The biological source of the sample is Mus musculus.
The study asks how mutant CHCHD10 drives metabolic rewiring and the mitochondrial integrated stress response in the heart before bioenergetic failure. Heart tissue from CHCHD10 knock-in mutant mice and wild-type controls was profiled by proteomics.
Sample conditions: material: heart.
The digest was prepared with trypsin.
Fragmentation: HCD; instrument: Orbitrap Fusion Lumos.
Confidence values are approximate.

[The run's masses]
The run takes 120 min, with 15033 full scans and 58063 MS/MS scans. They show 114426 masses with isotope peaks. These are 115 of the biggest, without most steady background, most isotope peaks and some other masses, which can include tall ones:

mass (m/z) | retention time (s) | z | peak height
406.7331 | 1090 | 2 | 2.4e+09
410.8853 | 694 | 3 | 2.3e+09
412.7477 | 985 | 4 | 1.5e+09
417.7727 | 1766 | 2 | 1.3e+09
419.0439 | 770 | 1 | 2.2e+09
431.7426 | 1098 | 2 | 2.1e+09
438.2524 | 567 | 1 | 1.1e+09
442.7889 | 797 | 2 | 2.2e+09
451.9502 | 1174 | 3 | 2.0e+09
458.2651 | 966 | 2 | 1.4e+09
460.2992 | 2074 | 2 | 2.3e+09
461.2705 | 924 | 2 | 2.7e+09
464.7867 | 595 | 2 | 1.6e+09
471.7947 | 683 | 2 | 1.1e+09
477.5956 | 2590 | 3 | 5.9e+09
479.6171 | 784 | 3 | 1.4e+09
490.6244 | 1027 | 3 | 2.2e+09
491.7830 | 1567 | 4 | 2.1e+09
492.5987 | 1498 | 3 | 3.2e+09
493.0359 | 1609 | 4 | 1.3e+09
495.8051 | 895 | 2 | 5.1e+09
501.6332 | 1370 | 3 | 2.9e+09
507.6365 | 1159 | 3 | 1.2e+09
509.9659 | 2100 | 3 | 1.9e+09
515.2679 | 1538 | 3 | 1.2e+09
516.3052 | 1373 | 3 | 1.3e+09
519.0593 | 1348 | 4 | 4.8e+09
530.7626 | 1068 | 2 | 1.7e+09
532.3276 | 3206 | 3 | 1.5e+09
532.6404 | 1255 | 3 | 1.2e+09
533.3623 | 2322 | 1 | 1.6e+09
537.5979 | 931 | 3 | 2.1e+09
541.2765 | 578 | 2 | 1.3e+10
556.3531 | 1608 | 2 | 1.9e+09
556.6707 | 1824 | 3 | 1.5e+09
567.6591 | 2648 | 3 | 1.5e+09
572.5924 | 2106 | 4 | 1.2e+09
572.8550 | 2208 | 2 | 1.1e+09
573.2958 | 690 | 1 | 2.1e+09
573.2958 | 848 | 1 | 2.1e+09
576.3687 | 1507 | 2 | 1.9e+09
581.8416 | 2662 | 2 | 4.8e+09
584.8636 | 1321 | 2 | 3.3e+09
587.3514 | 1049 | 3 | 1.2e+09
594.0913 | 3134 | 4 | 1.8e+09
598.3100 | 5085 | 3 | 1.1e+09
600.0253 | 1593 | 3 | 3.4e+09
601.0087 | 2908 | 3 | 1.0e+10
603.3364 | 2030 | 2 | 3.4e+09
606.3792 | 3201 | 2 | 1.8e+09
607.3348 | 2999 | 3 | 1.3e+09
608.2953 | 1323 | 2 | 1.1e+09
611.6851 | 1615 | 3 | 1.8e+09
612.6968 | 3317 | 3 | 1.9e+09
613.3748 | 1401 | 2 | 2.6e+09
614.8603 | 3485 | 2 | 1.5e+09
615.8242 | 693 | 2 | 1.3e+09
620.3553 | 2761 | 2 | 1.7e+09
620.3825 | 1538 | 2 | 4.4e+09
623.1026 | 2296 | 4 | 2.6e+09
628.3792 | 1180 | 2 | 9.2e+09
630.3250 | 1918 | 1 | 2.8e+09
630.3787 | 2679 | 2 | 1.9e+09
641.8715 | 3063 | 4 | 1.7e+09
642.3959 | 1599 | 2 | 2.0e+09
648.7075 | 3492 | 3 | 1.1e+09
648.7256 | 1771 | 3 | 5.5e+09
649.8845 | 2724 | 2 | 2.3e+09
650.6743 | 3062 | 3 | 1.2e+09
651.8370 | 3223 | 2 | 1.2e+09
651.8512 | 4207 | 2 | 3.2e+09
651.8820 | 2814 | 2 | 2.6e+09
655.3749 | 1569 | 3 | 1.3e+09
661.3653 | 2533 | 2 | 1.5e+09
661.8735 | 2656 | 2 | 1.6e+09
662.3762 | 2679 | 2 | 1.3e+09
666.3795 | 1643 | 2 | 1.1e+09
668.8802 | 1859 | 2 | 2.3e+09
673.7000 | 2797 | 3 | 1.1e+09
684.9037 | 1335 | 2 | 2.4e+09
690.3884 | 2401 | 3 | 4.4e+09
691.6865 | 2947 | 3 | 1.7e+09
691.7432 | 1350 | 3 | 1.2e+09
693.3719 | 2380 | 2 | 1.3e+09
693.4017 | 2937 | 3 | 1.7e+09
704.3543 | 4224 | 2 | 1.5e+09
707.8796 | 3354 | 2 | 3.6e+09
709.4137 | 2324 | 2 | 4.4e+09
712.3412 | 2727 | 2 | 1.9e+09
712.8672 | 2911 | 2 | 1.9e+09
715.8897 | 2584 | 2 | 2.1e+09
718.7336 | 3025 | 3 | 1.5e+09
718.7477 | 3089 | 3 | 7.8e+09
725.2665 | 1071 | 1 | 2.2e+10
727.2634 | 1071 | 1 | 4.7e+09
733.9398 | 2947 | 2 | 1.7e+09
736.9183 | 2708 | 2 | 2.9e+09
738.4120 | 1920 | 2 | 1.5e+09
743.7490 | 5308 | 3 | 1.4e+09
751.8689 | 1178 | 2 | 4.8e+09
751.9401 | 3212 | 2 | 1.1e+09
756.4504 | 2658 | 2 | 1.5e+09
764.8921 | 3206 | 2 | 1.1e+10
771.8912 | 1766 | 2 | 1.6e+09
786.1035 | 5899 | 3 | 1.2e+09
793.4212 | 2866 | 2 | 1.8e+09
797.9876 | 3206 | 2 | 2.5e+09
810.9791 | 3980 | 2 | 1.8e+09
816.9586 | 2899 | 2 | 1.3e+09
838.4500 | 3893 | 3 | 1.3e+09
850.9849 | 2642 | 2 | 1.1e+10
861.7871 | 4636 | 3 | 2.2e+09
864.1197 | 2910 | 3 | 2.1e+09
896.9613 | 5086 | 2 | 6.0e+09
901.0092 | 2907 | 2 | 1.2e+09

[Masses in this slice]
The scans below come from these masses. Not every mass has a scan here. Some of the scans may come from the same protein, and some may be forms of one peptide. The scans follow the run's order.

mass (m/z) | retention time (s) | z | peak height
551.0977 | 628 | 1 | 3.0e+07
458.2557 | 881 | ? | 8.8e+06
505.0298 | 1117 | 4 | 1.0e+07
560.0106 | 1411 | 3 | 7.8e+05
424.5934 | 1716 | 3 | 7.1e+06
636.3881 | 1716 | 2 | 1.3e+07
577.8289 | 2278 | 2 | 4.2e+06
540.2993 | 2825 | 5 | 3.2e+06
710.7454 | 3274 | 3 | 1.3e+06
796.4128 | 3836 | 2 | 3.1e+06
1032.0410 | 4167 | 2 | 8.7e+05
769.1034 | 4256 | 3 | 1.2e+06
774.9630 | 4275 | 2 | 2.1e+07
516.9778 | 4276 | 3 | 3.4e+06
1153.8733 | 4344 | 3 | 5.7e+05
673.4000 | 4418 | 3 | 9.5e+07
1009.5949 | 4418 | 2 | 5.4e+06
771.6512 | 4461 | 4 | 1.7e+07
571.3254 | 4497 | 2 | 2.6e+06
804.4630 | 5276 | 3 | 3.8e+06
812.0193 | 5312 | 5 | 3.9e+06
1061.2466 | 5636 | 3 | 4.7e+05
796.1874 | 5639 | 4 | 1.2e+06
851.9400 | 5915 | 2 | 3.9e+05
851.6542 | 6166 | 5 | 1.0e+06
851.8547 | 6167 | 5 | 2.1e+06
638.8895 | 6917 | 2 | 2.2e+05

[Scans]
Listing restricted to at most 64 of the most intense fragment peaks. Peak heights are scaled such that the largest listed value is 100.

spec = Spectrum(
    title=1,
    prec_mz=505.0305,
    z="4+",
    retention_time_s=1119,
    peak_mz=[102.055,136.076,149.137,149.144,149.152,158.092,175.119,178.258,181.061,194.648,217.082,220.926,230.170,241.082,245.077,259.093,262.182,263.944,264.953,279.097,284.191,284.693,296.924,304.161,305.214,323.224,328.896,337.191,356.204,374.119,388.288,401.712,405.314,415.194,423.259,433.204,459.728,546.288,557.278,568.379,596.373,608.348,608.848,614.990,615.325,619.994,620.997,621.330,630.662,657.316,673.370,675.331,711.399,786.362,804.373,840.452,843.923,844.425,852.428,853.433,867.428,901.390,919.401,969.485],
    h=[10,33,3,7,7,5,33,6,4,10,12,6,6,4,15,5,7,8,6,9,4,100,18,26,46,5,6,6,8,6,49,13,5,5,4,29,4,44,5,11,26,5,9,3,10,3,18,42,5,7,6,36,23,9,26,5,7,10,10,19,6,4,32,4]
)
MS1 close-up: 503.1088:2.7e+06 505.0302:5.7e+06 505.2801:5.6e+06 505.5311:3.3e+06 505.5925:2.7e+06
Sequences that fit:
#1 [+304.2071]-YK[+304.2071]AEDEVQRDR, probable
From: Heat shock 70 kDa protein 1A (Hspa1a, Q61696) (or a close relative)
Fragment annotation: y1 (175.119); y5 (673.370); y5^2 (337.191); y6^2 (401.712); b5^2 (608.348); y1-NH3 (158.092); y4-NH3 (557.278); E immonium (102.055); Y immonium (136.076); cleaved tag (305.214)

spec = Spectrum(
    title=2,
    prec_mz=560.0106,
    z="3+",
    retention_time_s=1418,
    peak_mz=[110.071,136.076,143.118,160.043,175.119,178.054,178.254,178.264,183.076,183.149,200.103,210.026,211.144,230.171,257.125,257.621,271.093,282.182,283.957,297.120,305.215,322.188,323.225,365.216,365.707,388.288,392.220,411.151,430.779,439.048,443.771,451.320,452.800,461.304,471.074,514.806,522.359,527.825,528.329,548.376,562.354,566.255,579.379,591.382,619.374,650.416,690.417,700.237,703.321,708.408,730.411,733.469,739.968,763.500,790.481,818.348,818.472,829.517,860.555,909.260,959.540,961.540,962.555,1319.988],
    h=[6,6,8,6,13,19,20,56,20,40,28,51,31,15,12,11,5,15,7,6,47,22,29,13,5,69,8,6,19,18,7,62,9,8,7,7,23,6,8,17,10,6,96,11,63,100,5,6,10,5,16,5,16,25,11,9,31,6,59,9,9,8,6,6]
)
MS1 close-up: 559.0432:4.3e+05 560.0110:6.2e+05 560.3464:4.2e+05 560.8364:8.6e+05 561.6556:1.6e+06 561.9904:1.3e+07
Sequences that fit:
#1 AQGEK[+304.2071]PLAGAK[+304.2071], confident
From: S-adenosylhomocysteine hydrolase-like protein 1 (Ahcyl1, Q80SW1) (or a close relative)
Fragment annotation: y1 (451.320); y2 (522.359); y3 (579.379); y4 (650.416); y5 (763.500); y6 (860.555); y6^2 (430.779); y9^2 (739.968); b2 (200.103); b3 (257.125); b5 (818.472); b7^2 (514.806); y3-NH3 (562.354); b2-NH3 (183.076); int(PLA) (282.182); int(GEK[+304.2071]) (619.374); cleaved tag (305.215)

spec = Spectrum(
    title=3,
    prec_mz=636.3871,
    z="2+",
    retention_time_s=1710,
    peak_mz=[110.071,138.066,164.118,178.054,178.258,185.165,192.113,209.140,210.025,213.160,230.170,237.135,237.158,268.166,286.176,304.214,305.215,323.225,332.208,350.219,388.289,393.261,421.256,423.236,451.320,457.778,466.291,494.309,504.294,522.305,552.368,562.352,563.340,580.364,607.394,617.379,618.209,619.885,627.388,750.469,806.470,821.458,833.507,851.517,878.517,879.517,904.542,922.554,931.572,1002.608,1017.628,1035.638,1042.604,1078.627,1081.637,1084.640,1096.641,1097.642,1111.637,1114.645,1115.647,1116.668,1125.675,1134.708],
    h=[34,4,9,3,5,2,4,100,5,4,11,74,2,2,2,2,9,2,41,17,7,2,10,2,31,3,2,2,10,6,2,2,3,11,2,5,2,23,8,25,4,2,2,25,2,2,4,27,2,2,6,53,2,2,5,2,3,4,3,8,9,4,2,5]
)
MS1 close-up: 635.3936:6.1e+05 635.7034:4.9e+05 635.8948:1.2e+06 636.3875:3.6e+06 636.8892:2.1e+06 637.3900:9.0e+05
Sequences that fit:
#1 HVLATLGEK[+304.2071], confident
From: Myosin light chain 4 (Myl4, P09541) (or a close relative)
Fragment annotation: y1 (451.320); y2 (580.364); y4 (750.469); y5 (851.517); y6 (922.554); y7 (1035.638); y8 (1134.708); b2 (237.135); b3 (350.219); b4 (421.256); b5 (522.305); b8 (821.458); y2-H2O (562.352); y2-NH3 (563.340); y5-H2O (833.507); y6-H2O (904.542); y7-H2O (1017.628); b3-H2O (332.208); b5-H2O (504.294); b6-H2O (617.379); a2 (209.140); a4 (393.261); a5 (494.309); int(VL-CO) (185.165); int(VL) (213.160); int(LAT-H2O) (268.166); int(LAT) (286.176); H immonium (110.071); cleaved tag (305.215)

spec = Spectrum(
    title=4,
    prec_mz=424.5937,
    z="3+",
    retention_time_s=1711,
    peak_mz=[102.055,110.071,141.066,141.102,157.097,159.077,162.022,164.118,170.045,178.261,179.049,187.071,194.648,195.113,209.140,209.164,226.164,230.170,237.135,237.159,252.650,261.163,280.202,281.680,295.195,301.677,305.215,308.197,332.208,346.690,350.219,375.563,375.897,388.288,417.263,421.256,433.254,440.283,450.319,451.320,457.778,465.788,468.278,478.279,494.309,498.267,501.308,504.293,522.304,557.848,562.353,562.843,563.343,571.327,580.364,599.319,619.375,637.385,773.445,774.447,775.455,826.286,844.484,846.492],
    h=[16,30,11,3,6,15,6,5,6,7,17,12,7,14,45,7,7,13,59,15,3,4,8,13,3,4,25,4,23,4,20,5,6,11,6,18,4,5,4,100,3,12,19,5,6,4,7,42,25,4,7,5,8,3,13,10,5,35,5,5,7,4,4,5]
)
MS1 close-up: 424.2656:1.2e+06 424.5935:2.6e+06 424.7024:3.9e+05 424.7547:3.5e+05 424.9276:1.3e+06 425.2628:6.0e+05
The same neutral mass as scan 3, in a different charge state and at about the same time. Shared peaks include scan 3's b2, b3, b4, b5, y1 and y2.
Sequences that fit:
#1 HVLATLGEK[+304.2071], confident
From: Myosin light chain 4 (Myl4, P09541) (or a close relative)
Fragment annotation: y1 (451.320); y1^2 (226.164); y2 (580.364); y3 (637.385); b2 (237.135); b3 (350.219); b4 (421.256); b5 (522.304); y2-H2O (562.353); y2-NH3 (563.343); y2-H2O^2 (281.680); y3-H2O (619.375); b3-H2O (332.208); b5-H2O (504.293); b5-H2O^2 (252.650); a2 (209.140); a5 (494.309); int(GE-CO) (159.077); int(GE) (187.071); E immonium (102.055); H immonium (110.071); cleaved tag (305.215)

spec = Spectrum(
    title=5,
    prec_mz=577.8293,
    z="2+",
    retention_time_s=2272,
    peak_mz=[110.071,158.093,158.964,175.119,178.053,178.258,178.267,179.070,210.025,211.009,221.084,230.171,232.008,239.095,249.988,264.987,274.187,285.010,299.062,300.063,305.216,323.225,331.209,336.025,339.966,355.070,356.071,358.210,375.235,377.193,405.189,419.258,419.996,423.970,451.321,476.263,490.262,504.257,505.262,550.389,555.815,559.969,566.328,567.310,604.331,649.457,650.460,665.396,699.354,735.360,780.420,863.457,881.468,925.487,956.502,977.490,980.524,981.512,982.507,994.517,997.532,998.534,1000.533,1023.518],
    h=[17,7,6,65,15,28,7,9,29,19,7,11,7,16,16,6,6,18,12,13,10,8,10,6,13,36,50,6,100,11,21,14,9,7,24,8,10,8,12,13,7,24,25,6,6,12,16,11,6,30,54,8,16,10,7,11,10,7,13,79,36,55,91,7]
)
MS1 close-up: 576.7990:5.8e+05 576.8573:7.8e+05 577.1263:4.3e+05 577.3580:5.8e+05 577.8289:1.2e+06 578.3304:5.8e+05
Sequences that fit:
#1 [+304.2071]-NFVDTVR, confident
From: Solute carrier family 12 member 7 (Slc12a7, Q9WVL3)
Fragment annotation: y1 (175.119); y2 (274.187); y3 (375.235); y4 (490.262); b1 (419.258); b2 (566.328); b3 (665.396); b4 (780.420); b5 (881.468); y1-NH3 (158.093); y3-NH3 (358.210); b5-H2O (863.457); cleaved tag (305.216)

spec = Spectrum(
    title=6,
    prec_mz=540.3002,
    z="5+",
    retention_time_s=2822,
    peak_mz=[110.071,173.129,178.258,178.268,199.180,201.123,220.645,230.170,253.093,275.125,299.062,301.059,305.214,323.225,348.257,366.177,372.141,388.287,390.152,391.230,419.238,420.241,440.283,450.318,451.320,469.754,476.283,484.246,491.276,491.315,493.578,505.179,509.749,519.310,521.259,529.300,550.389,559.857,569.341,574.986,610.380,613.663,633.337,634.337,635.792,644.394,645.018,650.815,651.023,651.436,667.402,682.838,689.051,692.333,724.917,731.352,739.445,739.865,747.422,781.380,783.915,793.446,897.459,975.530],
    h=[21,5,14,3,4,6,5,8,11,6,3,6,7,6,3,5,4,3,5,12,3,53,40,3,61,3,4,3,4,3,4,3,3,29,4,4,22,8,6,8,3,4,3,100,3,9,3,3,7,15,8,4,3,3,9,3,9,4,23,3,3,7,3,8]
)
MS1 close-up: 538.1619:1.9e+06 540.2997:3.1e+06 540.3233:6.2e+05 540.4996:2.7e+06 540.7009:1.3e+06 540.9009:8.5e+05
Sequences that fit: no confident match

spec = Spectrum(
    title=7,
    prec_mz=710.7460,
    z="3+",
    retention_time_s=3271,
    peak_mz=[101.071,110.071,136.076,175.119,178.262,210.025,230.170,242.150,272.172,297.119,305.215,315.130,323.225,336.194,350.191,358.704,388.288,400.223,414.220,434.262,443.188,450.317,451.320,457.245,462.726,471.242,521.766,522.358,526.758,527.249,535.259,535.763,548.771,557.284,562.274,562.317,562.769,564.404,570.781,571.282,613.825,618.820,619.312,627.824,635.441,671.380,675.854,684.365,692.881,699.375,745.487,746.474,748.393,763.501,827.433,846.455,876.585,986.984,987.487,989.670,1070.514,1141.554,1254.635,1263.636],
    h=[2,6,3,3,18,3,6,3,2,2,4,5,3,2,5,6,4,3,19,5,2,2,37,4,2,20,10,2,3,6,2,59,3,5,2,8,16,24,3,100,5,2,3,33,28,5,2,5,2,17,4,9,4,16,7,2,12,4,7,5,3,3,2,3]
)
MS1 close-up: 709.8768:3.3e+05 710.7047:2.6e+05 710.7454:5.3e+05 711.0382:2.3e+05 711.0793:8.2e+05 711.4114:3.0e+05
Sequences that fit:
#1 [+304.2071]-EQHQNEALLQAIK[+304.2071], confident
From: Tetratricopeptide repeat protein 4 (Ttc4, Q8R3H9)
Fragment annotation: y1 (451.320); y2 (564.404); y3 (635.441); y4 (763.501); y5 (876.585); y6 (989.670); b1 (434.262); b2 (562.317); b3 (699.375); b3^2 (350.191); b4 (827.433); b4^2 (414.220); b5^2 (471.242); b6 (1070.514); b6^2 (535.763); b7 (1141.554); b7^2 (571.282); b8 (1254.635); b8^2 (627.824); b9^2 (684.365); b10^2 (748.393); y4-H2O (745.487); y4-NH3 (746.474); b5-NH3^2 (462.726); b6-H2O^2 (526.758); b6-NH3^2 (527.249); b7-H2O^2 (562.274); b7-NH3^2 (562.769); b8-H2O^2 (618.820); b8-NH3^2 (619.312); b9-NH3^2 (675.854); a3 (671.380); int(LQ) (242.150); int(NEA-H2O) (297.119); int(NEA) (315.130); int(QNEA) (443.188); Q immonium (101.071); H immonium (110.071); cleaved tag (305.215)

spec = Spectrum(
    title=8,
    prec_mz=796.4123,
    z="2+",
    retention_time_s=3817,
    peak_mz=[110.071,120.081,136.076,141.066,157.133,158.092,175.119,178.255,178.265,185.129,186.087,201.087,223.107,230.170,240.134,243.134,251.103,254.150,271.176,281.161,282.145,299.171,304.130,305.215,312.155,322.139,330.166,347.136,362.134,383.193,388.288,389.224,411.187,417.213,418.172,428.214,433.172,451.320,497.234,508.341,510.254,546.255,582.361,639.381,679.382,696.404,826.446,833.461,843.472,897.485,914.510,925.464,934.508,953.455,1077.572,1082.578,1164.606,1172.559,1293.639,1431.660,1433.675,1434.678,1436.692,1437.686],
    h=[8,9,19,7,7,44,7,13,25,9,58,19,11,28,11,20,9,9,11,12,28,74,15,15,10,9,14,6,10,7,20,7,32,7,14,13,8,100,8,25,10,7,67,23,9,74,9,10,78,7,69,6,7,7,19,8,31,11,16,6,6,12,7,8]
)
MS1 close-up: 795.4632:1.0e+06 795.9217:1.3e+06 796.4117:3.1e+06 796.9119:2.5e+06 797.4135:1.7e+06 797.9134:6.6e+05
Sequences that fit:
#1 NALESYAFNMK[+304.2071], confident
From: Heat shock 70 kDa protein 1A (Hspa1a, Q61696) (or a close relative)
Fragment annotation: y1 (451.320); y2 (582.361); y3 (696.404); y4 (843.472); y5 (914.510); y6 (1077.572); y7 (1164.606); y8 (1293.639); b2 (186.087); b3 (299.171); b4 (428.214); y3-NH3 (679.382); y4-NH3 (826.446); y5-NH3 (897.485); b3-H2O (281.161); b3-NH3 (282.145); b4-NH3 (411.187); b5-H2O (497.234); a2 (158.092); a3 (271.176); int(AL-CO) (157.133); int(AL) (185.129); int(SY-CO) (223.107); int(LE) (243.134); int(SY) (251.103); int(SYA-H2O) (304.130); int(LES-H2O) (312.155); int(SYA) (322.139); int(LES) (330.166); F immonium (120.081); Y immonium (136.076); cleaved tag (305.215)

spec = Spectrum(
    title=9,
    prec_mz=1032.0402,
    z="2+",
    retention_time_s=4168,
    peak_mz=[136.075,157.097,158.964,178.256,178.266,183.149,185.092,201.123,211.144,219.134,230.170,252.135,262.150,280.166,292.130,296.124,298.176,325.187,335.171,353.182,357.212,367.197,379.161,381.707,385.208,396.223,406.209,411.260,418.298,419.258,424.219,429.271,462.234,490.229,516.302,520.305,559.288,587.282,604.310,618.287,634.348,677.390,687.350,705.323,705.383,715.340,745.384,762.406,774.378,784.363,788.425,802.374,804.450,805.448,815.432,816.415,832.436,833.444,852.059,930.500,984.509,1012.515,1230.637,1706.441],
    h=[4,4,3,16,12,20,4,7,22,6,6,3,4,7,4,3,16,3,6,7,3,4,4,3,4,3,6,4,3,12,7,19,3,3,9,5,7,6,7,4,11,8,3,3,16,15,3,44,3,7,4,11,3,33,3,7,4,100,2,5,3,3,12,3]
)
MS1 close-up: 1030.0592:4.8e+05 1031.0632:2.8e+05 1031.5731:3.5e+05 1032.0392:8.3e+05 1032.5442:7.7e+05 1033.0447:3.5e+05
Sequences that fit: unassigned

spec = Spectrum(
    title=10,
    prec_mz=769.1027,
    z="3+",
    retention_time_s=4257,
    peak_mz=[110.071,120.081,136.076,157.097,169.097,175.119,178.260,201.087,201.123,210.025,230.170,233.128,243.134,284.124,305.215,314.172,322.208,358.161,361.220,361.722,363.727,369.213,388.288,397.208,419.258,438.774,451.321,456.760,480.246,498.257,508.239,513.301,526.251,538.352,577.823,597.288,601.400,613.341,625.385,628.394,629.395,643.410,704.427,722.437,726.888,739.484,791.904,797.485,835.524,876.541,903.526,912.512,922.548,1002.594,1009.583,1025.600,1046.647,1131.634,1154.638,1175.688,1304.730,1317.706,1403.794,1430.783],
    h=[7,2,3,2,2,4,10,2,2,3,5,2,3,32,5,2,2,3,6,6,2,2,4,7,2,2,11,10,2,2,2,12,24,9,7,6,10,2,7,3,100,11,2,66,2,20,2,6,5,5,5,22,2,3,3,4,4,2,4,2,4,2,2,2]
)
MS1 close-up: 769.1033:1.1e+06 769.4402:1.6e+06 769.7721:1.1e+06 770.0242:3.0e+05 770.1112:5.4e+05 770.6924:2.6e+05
Sequences that fit:
#1 [+304.2071]-GGPIPADLEAASSLPSSK[+304.2071], confident
From: Mitotic spindle assembly checkpoint protein MAD1 (Mad1l1, Q9WTX8)
Fragment annotation: y1 (451.321); y2 (538.352); y3 (625.385); y4 (722.437); y4^2 (361.722); y5 (835.524); y6 (922.548); y7 (1009.583); b2 (419.258); b4 (629.395); b6 (797.485); b7 (912.512); b8 (1025.600); b9 (1154.638); y4-H2O (704.427); a4 (601.400); int(PA) (169.097); int(EA) (201.087); int(SL) (201.123); int(LE) (243.134); int(PAD) (284.124); int(LEA) (314.172); int(DLE) (358.161); int(IPAD) (397.208); int(PADLE) (526.251); int(PADLEA) (597.288); cleaved tag (305.215)

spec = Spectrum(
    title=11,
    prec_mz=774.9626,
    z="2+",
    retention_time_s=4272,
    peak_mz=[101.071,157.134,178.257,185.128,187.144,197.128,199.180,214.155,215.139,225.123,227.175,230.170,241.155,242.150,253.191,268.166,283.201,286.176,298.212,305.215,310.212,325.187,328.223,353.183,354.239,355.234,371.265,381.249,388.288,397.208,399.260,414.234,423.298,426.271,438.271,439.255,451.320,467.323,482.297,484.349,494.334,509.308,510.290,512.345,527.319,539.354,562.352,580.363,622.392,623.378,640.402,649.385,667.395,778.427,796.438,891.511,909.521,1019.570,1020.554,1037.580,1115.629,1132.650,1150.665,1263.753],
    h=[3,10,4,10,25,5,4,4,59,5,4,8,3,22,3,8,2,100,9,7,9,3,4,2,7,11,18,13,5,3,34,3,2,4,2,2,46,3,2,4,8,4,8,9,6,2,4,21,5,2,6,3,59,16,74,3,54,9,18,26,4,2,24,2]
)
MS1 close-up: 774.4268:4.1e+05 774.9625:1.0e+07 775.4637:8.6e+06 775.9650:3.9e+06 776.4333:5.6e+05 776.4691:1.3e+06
Sequences that fit:
#1 TLAILQIESEK[+304.2071], confident
From: NADH dehydrogenase [ubiquinone] 1 beta subcomplex subunit 5, mitochondrial (Ndufb5, Q9CQH3)
Fragment annotation: y1 (451.320); y2 (580.363); y3 (667.395); y4 (796.438); y5 (909.521); y6 (1037.580); y7 (1150.665); y8 (1263.753); b2 (215.139); b3 (286.176); b4 (399.260); b5 (512.345); b6 (640.402); y2-H2O (562.352); y3-H2O (649.385); y4-H2O (778.427); y5-H2O (891.511); y6-H2O (1019.570); y6-NH3 (1020.554); y6-H2O^2 (510.290); y7-H2O (1132.650); b2-H2O (197.128); b3-H2O (268.166); b4-H2O (381.249); b5-H2O (494.334); b6-H2O (622.392); b6-NH3 (623.378); a2 (187.144); a4 (371.265); a5 (484.349); int(LA-CO) (157.134); int(LA) (185.128); int(IL-CO) (199.180); int(LQ-CO) (214.155); int(IL) (227.175); int(LQ) (242.150); int(LAI) (298.212); int(ILQ) (355.234); int(AILQ) (426.271); Q immonium (101.071); cleaved tag (305.215)

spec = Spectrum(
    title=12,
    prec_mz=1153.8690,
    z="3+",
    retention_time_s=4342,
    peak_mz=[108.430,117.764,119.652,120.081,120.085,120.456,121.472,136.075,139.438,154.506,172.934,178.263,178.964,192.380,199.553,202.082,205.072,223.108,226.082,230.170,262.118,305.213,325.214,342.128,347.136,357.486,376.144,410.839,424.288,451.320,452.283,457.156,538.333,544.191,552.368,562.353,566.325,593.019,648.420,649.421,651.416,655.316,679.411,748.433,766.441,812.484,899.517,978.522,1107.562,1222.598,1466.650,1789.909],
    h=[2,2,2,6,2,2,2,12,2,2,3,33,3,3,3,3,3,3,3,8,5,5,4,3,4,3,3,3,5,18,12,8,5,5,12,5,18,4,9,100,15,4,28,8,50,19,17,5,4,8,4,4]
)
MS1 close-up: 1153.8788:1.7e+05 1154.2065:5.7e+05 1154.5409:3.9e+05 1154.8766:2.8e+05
Sequences that fit:
#1 [+304.2071]-FNISPDEDSSSYSSNSDFNYSYPTK[+304.2071], confident
From: Sodium-coupled neutral amino acid symporter 2 (Slc38a2, Q8CFE6)
Fragment annotation: y1 (451.320); y2 (552.368); y3 (649.421); y3^2 (325.214); y4 (812.484); y5 (899.517); b1 (452.283); b2 (566.325); b3 (679.411); b4 (766.441); b6 (978.522); b7 (1107.562); b8 (1222.598); b4-H2O (748.433); b11-NH3 (1466.650); a1 (424.288); a2 (538.333); a3 (651.416); int(SN) (202.082); int(FN) (262.118); int(PDE) (342.128); int(SSNS) (376.144); int(PDED) (457.156); int(PDEDS) (544.191); F immonium (120.081); Y immonium (136.075); cleaved tag (305.213)

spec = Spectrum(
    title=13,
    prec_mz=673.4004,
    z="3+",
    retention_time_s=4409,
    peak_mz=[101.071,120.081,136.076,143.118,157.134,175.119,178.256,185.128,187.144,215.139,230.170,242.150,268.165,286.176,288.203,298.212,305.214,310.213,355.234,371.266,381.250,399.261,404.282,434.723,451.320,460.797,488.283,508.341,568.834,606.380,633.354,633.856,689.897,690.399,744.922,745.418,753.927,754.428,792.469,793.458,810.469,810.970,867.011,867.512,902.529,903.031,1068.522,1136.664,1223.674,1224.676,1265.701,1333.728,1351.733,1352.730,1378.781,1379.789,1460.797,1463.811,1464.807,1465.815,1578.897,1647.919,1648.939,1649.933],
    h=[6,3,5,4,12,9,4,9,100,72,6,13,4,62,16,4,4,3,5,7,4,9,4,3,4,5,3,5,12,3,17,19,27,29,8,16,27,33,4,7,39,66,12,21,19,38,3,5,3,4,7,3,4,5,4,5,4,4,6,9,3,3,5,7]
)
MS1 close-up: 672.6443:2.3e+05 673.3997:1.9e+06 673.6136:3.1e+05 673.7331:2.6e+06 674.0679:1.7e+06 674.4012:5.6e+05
Against scan 11, the neutral mass is about 469.27 Da heavier. The peaks in common include scan 11's b2, b3 and b4. Shifted by that mass: scan 11's y3 to 1136.664 (y7 here), y4 to 1265.701 (y8 here), y5 to 1378.781 (y9 here).
Sequences that fit:
#1 TLAILQIESEK[+304.2071]AELR, confident
From: NADH dehydrogenase [ubiquinone] 1 beta subcomplex subunit 5, mitochondrial (Ndufb5, Q9CQH3)
Fragment annotation: y1 (175.119); y2 (288.203); y4 (488.283); y5^2 (460.797); y7 (1136.664); y7^2 (568.834); y8 (1265.701); y8^2 (633.354); y9 (1378.781); y9^2 (689.897); y10^2 (753.927); y11^2 (810.469); y12^2 (867.011); y13^2 (902.529); b2 (215.139); b3 (286.176); b4 (399.261); y10-H2O^2 (744.922); y10-NH3^2 (745.418); b3-H2O (268.165); b4-H2O (381.250); b12-H2O^2 (792.469); a2 (187.144); a4 (371.266); int(LA-CO) (157.134); int(LA) (185.128); int(LQ) (242.150); int(LAI) (298.212); int(ILQ) (355.234); Q immonium (101.071); cleaved tag (305.214); y8^2 isotope (633.856); y9^2 isotope (690.399); y10^2 isotope (754.428); y11^2 isotope (810.970); y12^2 isotope (867.512); y13^2 isotope (903.031); y9 isotope (1379.789)

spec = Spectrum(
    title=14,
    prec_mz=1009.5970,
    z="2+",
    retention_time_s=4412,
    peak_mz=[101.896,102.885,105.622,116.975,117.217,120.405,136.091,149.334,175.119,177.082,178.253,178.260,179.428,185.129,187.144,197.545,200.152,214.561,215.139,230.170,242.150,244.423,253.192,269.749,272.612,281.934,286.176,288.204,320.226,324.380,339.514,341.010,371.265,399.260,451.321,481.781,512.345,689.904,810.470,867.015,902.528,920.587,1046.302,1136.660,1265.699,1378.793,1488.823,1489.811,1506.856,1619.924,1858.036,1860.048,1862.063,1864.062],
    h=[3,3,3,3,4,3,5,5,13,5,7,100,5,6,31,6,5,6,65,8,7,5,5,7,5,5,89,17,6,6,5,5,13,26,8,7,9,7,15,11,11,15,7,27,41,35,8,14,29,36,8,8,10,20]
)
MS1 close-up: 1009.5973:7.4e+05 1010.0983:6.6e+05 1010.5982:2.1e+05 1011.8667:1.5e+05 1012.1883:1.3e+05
Same neutral mass as scan 13, at another charge and at about the same time. The peaks in common include scan 13's y2, y7, y8, y9, y9^2, y11^2, y12^2 and y13^2.
Sequences that fit:
#1 TLAILQIESEK[+304.2071]AELR, confident
From: NADH dehydrogenase [ubiquinone] 1 beta subcomplex subunit 5, mitochondrial (Ndufb5, Q9CQH3)
Fragment annotation: y1 (175.119); y2 (288.204); y5 (920.587); y7 (1136.660); y8 (1265.699); y9 (1378.793); y9^2 (689.904); y10 (1506.856); y11 (1619.924); y11^2 (810.470); y12^2 (867.015); y13^2 (902.528); b2 (215.139); b3 (286.176); b4 (399.260); b5 (512.345); y10-H2O (1488.823); y10-NH3 (1489.811); a2 (187.144); a4 (371.265); int(LA) (185.129); int(LQ) (242.150)

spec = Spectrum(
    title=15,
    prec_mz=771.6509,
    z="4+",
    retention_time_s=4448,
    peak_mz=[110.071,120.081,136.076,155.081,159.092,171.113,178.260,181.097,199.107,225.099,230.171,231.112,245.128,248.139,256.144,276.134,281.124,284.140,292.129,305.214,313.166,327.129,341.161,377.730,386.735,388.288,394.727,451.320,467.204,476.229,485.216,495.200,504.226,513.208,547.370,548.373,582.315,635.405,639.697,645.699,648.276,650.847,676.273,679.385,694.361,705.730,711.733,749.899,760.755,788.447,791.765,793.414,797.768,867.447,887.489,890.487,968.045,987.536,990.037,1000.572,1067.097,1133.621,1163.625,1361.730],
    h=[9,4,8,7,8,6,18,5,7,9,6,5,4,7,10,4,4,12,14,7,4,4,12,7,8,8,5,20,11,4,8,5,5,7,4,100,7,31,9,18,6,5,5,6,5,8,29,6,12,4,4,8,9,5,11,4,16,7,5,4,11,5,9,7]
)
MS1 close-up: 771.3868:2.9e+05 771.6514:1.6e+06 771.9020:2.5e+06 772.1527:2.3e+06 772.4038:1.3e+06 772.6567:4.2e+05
Sequences that fit:
#1 GDGPWYQFPTPEK[+304.2071]EFIDHSPK[+304.2071], confident
From: NADH dehydrogenase [ubiquinone] 1 beta subcomplex subunit 5, mitochondrial (Ndufb5, Q9CQH3)
Fragment annotation: y1 (451.320); y2 (548.373); y3 (635.405); y4^2 (386.735); y5 (887.489); y6 (1000.572); y11^2 (968.045); y11^3 (645.699); y12^3 (679.385); y13^2 (1067.097); y13^3 (711.733); y14^3 (760.755); b4 (327.129); b5 (513.208); b6 (676.273); y4-H2O^2 (377.730); b5-H2O (495.200); a5 (485.216); a6 (648.276); int(GP) (155.081); int(PT-CO) (171.113); int(PT-H2O) (181.097); int(PT) (199.107); int(HS) (225.099); int(FP) (245.128); int(QF-CO) (248.139); int(PW-CO) (256.144); int(QF) (276.134); int(PW) (284.140); int(YQ) (292.129); int(GPW) (341.161); int(GPWY) (504.226); int(PEK[+304.2071]E) (788.447); H immonium (110.071); F immonium (120.081); Y immonium (136.076); W immonium (159.092); cleaved tag (305.214)

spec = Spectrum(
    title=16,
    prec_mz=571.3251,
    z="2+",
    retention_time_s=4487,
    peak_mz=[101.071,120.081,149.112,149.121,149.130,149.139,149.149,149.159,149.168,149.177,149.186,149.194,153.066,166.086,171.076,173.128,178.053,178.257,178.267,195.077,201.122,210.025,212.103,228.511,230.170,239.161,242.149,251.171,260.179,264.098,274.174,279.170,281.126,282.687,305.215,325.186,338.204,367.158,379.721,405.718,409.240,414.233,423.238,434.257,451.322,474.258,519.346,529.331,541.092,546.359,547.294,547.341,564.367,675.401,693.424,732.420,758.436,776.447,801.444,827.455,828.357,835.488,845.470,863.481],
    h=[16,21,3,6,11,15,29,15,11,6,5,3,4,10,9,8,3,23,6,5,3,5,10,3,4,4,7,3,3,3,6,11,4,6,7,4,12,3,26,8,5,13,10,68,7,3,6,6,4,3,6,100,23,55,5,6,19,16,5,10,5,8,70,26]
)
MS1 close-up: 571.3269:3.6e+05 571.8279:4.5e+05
Sequences that fit:
#1 [+304.2071]-ELQTSIF, confident
From: ER membrane protein complex subunit 3 (Emc3, Q99KI3)
Fragment annotation: y1 (166.086); y2 (279.170); b1 (434.257); b2 (547.341); b3 (675.401); b4 (776.447); b5 (863.481); b2-H2O (529.331); b4-H2O (758.436); b5-H2O (845.470); a2 (519.346); a5 (835.488); int(SI-CO) (173.128); int(SI) (201.122); int(LQ) (242.149); Q immonium (101.071); F immonium (120.081); cleaved tag (305.215)

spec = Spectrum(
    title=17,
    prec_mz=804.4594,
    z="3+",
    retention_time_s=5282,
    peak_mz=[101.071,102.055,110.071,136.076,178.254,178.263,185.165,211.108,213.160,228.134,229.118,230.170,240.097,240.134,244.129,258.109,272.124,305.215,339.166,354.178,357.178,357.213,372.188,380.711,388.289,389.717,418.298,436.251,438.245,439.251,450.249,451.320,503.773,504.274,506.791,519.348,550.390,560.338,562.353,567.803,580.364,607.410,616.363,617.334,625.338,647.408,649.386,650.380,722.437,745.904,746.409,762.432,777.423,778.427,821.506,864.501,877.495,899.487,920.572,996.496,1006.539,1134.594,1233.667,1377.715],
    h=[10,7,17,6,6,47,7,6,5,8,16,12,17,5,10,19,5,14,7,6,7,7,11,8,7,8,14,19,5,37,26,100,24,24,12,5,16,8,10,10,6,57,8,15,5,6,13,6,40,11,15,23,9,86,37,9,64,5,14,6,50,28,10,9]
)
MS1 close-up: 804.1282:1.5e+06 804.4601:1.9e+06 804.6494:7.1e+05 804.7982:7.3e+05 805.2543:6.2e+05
Sequences that fit: not identified

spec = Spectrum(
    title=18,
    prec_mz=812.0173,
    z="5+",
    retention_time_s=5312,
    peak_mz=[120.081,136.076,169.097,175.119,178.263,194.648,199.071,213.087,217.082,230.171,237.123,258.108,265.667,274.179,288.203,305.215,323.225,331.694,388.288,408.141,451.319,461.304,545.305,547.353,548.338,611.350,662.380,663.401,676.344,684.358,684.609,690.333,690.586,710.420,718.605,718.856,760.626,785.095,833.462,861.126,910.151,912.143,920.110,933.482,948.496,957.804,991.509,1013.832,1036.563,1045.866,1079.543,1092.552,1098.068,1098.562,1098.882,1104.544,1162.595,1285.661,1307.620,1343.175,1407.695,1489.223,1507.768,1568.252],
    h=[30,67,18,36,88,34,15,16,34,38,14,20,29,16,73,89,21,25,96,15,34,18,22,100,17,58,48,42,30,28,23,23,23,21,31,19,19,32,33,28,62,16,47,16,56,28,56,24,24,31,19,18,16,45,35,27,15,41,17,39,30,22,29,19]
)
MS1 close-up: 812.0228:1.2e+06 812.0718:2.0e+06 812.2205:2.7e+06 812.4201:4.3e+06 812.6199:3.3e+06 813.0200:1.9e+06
Sequences that fit: no confident match

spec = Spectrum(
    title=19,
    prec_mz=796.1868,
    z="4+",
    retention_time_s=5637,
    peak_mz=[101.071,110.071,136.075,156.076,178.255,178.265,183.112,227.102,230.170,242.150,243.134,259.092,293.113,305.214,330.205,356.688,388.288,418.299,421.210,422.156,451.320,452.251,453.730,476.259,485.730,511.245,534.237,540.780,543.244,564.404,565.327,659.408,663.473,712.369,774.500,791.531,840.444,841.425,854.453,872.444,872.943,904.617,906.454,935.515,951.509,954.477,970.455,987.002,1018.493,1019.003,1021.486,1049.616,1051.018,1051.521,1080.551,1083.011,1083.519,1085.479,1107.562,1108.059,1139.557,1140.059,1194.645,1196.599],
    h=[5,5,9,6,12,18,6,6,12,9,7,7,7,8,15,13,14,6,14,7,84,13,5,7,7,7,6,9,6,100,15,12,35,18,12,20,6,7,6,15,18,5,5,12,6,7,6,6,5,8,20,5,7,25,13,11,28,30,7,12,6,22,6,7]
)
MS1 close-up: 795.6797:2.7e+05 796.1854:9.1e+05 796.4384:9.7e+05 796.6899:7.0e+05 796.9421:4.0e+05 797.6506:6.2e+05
Sequences that fit:
#1 [+304.2071]-M[+15.9949]LM[+15.9949]EEDPEK[+304.2071]YEELLQVIK[+304.2071], confident
From: NADPH-dependent 3-demethoxyubiquinone 3-hydroxylase, mitochondrial (Coq7, P97478)
Fragment annotation: y1 (451.320); y2 (564.404); y3 (663.473); y4 (791.531); y5 (904.617); b1 (452.251); b3 (712.369); b5 (970.455); b6 (1085.479); b9^2 (872.444); b11^2 (1018.493); b12^2 (1083.011); b13^2 (1139.557); y4-NH3 (774.500); b5-CH4SO (906.454); b6-CH4SO (1021.486); int(PE) (227.102); int(LQ) (242.150); int(EL) (243.134); int(EE) (259.092); int(YE) (293.113); int(YEE) (422.156); int(PEK[+304.2071]) (659.408); int(EK[+304.2071]YE) (854.453); int(PEK[+304.2071]YE) (951.509); int(PEK[+304.2071]YEE) (1080.551); Q immonium (101.071); Y immonium (136.075); cleaved tag (305.214); b9^2 isotope (872.943); b11^2 isotope (1019.003); b12^2 isotope (1083.519)

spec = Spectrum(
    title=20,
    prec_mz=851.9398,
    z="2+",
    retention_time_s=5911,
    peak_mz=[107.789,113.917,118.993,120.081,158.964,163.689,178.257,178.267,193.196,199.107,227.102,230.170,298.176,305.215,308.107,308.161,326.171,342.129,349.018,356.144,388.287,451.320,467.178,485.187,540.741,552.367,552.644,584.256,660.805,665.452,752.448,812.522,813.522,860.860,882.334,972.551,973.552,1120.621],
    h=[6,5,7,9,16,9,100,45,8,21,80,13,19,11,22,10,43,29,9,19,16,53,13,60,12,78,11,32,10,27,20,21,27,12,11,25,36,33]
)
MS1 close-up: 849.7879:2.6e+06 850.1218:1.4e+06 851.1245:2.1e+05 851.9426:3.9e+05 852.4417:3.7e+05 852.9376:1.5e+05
Sequences that fit:
#1 [+42.0106]-TDPEVFC[+57.0215]FITK[+304.2071], confident
From: Zinc finger CCCH-type antiviral protein 1 (Zc3hav1, Q3UPF5)
Fragment annotation: y1 (451.320); y2 (552.367); y3 (665.452); y4 (812.522); y5 (972.551); b3 (356.144); b4 (485.187); b5 (584.256); b4-H2O (467.178); int(PEV-H2O) (308.161); int(PEV) (326.171); int(DPE) (342.129); F immonium (120.081); cleaved tag (305.215)

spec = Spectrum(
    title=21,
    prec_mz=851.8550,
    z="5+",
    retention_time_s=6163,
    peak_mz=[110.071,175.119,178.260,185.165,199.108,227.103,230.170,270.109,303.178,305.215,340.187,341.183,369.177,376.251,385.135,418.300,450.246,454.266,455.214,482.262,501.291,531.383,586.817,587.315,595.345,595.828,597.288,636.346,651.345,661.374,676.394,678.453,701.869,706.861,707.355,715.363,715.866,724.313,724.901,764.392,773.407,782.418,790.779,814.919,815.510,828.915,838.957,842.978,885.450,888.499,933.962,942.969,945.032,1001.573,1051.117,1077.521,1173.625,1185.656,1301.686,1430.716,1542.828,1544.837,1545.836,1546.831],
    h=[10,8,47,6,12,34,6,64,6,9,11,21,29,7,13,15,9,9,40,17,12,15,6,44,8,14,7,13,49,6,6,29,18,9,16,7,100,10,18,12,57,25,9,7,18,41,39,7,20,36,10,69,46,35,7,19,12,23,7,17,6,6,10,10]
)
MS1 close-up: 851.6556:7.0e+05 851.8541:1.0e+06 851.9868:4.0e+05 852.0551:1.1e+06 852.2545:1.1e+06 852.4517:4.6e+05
Sequences that fit:
#1 [+304.2071]-ILFHGEGDQEPELDPGDVIIVLDQK[+304.2071]DHSVFQR isolated at M+1, confident
From: DnaJ homolog subfamily A member 4 (Dnaja4, Q9JMC3)
Fragment annotation: y1 (175.119); y2 (303.178); y3 (450.246); y5 (636.346); y6 (773.407); y9^2 (724.901); y10^2 (782.418); y11^2 (838.957); y12^2 (888.499); y13^2 (945.032); y15^2 (1051.117); y18^2 (1185.656); y18^3 (790.779); b1 (418.300); b2 (531.383); b3 (678.453); b4 (815.510); b6 (1001.573); b6^2 (501.291); b8 (1173.625); b8^2 (587.315); b9 (1301.686); b9^2 (651.345); b10 (1430.716); b10^2 (715.866); b11^2 (764.392); b12^2 (828.915); b13^2 (885.450); b14^2 (942.969); b17^2 (1077.521); b10-H2O^2 (706.861); b10-NH3^2 (707.355); b14-H2O^2 (933.962); int(EP-CO) (199.108); int(EP) (227.103); int(DPG) (270.109); int(PEL) (340.187); int(PGDV) (369.177); int(DPGD) (385.135); int(PELD) (455.214); int(PGDVI) (482.262); int(PGDVII) (595.345); int(DQK[+304.2071]) (676.394); H immonium (110.071); cleaved tag (305.215)

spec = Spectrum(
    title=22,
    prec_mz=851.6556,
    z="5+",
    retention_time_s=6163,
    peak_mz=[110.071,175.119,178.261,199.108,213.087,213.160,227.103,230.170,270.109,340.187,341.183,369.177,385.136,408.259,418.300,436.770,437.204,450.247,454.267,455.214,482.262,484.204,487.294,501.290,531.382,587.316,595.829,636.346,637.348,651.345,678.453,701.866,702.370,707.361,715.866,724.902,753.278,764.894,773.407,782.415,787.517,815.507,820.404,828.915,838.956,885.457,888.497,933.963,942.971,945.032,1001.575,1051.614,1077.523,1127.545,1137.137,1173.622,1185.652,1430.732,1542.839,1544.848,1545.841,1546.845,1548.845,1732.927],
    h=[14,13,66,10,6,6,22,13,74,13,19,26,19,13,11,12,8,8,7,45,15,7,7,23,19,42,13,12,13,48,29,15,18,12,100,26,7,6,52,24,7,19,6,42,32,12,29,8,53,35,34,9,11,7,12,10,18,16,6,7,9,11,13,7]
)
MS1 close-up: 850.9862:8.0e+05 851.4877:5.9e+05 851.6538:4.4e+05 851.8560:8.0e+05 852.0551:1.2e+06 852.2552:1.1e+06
Sequences that fit:
#1 [+304.2071]-ILFHGEGDQEPELDPGDVIIVLDQK[+304.2071]DHSVFQR, confident
From: DnaJ homolog subfamily A member 4 (Dnaja4, Q9JMC3)
Fragment annotation: y1 (175.119); y3 (450.247); y5 (636.346); y6 (773.407); y9^2 (724.902); y10^2 (782.415); y11^2 (838.956); y12^2 (888.497); y13^2 (945.032); y17^2 (1137.137); y18^2 (1185.652); b1 (418.300); b2 (531.382); b3 (678.453); b4 (815.507); b4^2 (408.259); b5^2 (436.770); b6 (1001.575); b6^2 (501.290); b8 (1173.622); b8^2 (587.316); b9^2 (651.345); b10 (1430.732); b10^2 (715.866); b12^2 (828.915); b13^2 (885.457); b14^2 (942.971); b17^2 (1077.523); b12-NH3^2 (820.404); b14-H2O^2 (933.963); a4 (787.517); int(EP-CO) (199.108); int(DP) (213.087); int(VI) (213.160); int(EP) (227.103); int(DPG) (270.109); int(PEL) (340.187); int(PGDV) (369.177); int(DPGD) (385.136); int(PELD) (455.214); int(PGDVI) (482.262); int(QEPE) (484.204); H immonium (110.071)

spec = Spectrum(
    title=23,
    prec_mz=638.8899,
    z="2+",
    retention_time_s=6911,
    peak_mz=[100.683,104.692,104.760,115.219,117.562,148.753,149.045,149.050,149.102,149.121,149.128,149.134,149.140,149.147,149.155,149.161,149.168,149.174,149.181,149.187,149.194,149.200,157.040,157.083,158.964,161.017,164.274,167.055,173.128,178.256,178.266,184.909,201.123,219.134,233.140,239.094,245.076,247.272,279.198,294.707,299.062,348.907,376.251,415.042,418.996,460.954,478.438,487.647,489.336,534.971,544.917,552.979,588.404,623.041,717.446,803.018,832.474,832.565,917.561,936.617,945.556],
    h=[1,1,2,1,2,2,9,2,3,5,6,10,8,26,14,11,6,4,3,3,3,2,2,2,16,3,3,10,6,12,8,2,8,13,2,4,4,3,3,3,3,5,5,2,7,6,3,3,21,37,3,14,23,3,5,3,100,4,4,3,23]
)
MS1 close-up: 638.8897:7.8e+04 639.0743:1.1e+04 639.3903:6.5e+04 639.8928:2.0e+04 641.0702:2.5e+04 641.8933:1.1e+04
Sequences that fit:
#1 [+304.2071]-ALVEDIISL, confident
From: Ribosome-recycling factor, mitochondrial (Mrrf, Q9D6S7)
Fragment annotation: y2 (219.134); b1 (376.251); b2 (489.336); b3 (588.404); b4 (717.446); b5 (832.474); b6 (945.556); y2-H2O (201.123); a6 (917.561)

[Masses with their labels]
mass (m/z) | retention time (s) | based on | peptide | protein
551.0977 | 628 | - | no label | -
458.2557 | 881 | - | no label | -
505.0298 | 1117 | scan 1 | [+304.2071]-YK[+304.2071]AEDEVQRDR | Hspa1a (or a close relative)
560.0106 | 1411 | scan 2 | AQGEK[+304.2071]PLAGAK[+304.2071] | Ahcyl1 (or a close relative)
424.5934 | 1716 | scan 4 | HVLATLGEK[+304.2071] | Myl4 (or a close relative)
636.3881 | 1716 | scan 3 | HVLATLGEK[+304.2071] | Myl4 (or a close relative)
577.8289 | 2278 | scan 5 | [+304.2071]-NFVDTVR | Slc12a7
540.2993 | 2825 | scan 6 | no label | -
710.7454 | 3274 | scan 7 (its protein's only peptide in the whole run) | [+304.2071]-EQHQNEALLQAIK[+304.2071] | Ttc4 (rests on one peptide)
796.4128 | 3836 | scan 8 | NALESYAFNMK[+304.2071] | Hspa1a (or a close relative)
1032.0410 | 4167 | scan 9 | no label | -
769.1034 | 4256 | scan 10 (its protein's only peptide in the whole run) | [+304.2071]-GGPIPADLEAASSLPSSK[+304.2071] | Mad1l1 (rests on one peptide)
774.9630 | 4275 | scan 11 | TLAILQIESEK[+304.2071] | Ndufb5
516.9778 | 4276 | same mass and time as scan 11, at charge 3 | TLAILQIESEK[+304.2071] | Ndufb5
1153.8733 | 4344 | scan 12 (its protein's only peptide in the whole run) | [+304.2071]-FNISPDEDSSSYSSNSDFNYSYPTK[+304.2071] | Slc38a2 (rests on one peptide)
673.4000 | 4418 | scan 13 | TLAILQIESEK[+304.2071]AELR | Ndufb5
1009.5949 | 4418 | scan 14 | TLAILQIESEK[+304.2071]AELR | Ndufb5
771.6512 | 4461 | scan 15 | GDGPWYQFPTPEK[+304.2071]EFIDHSPK[+304.2071] | Ndufb5
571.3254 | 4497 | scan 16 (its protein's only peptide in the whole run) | [+304.2071]-ELQTSIF | Emc3 (rests on one peptide)
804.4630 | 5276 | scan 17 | no label | -
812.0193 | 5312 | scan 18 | no label | -
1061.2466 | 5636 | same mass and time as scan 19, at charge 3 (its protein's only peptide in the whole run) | [+304.2071]-M[+15.9949]LM[+15.9949]EEDPEK[+304.2071]YEELLQVIK[+304.2071] | Coq7 (rests on one peptide)
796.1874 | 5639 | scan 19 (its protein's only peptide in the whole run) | [+304.2071]-M[+15.9949]LM[+15.9949]EEDPEK[+304.2071]YEELLQVIK[+304.2071] | Coq7 (rests on one peptide)
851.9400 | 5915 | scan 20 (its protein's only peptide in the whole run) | [+42.0106]-TDPEVFC[+57.0215]FITK[+304.2071] | Zc3hav1 (rests on one peptide)
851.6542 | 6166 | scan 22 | [+304.2071]-ILFHGEGDQEPELDPGDVIIVLDQK[+304.2071]DHSVFQR | Dnaja4
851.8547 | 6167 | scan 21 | [+304.2071]-ILFHGEGDQEPELDPGDVIIVLDQK[+304.2071]DHSVFQR isolated at M+1 | Dnaja4
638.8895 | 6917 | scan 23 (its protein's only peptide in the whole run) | [+304.2071]-ALVEDIISL | Mrrf (rests on one peptide)

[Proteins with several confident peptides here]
- Scans 1 and 8: 2 peptides of Heat shock 70 kDa protein 1A (Hspa1a, Q61696). These scans cover residues 525-535 and 540-550 of its 641 residues. Each could also come from a close relative.
- Scans 11, 13, 14 and 15: 3 peptides of NADH dehydrogenase [ubiquinone] 1 beta subcomplex subunit 5, mitochondrial (Ndufb5, Q9CQH3). These scans cover residues 136-150 and 164-184 of its 189 residues.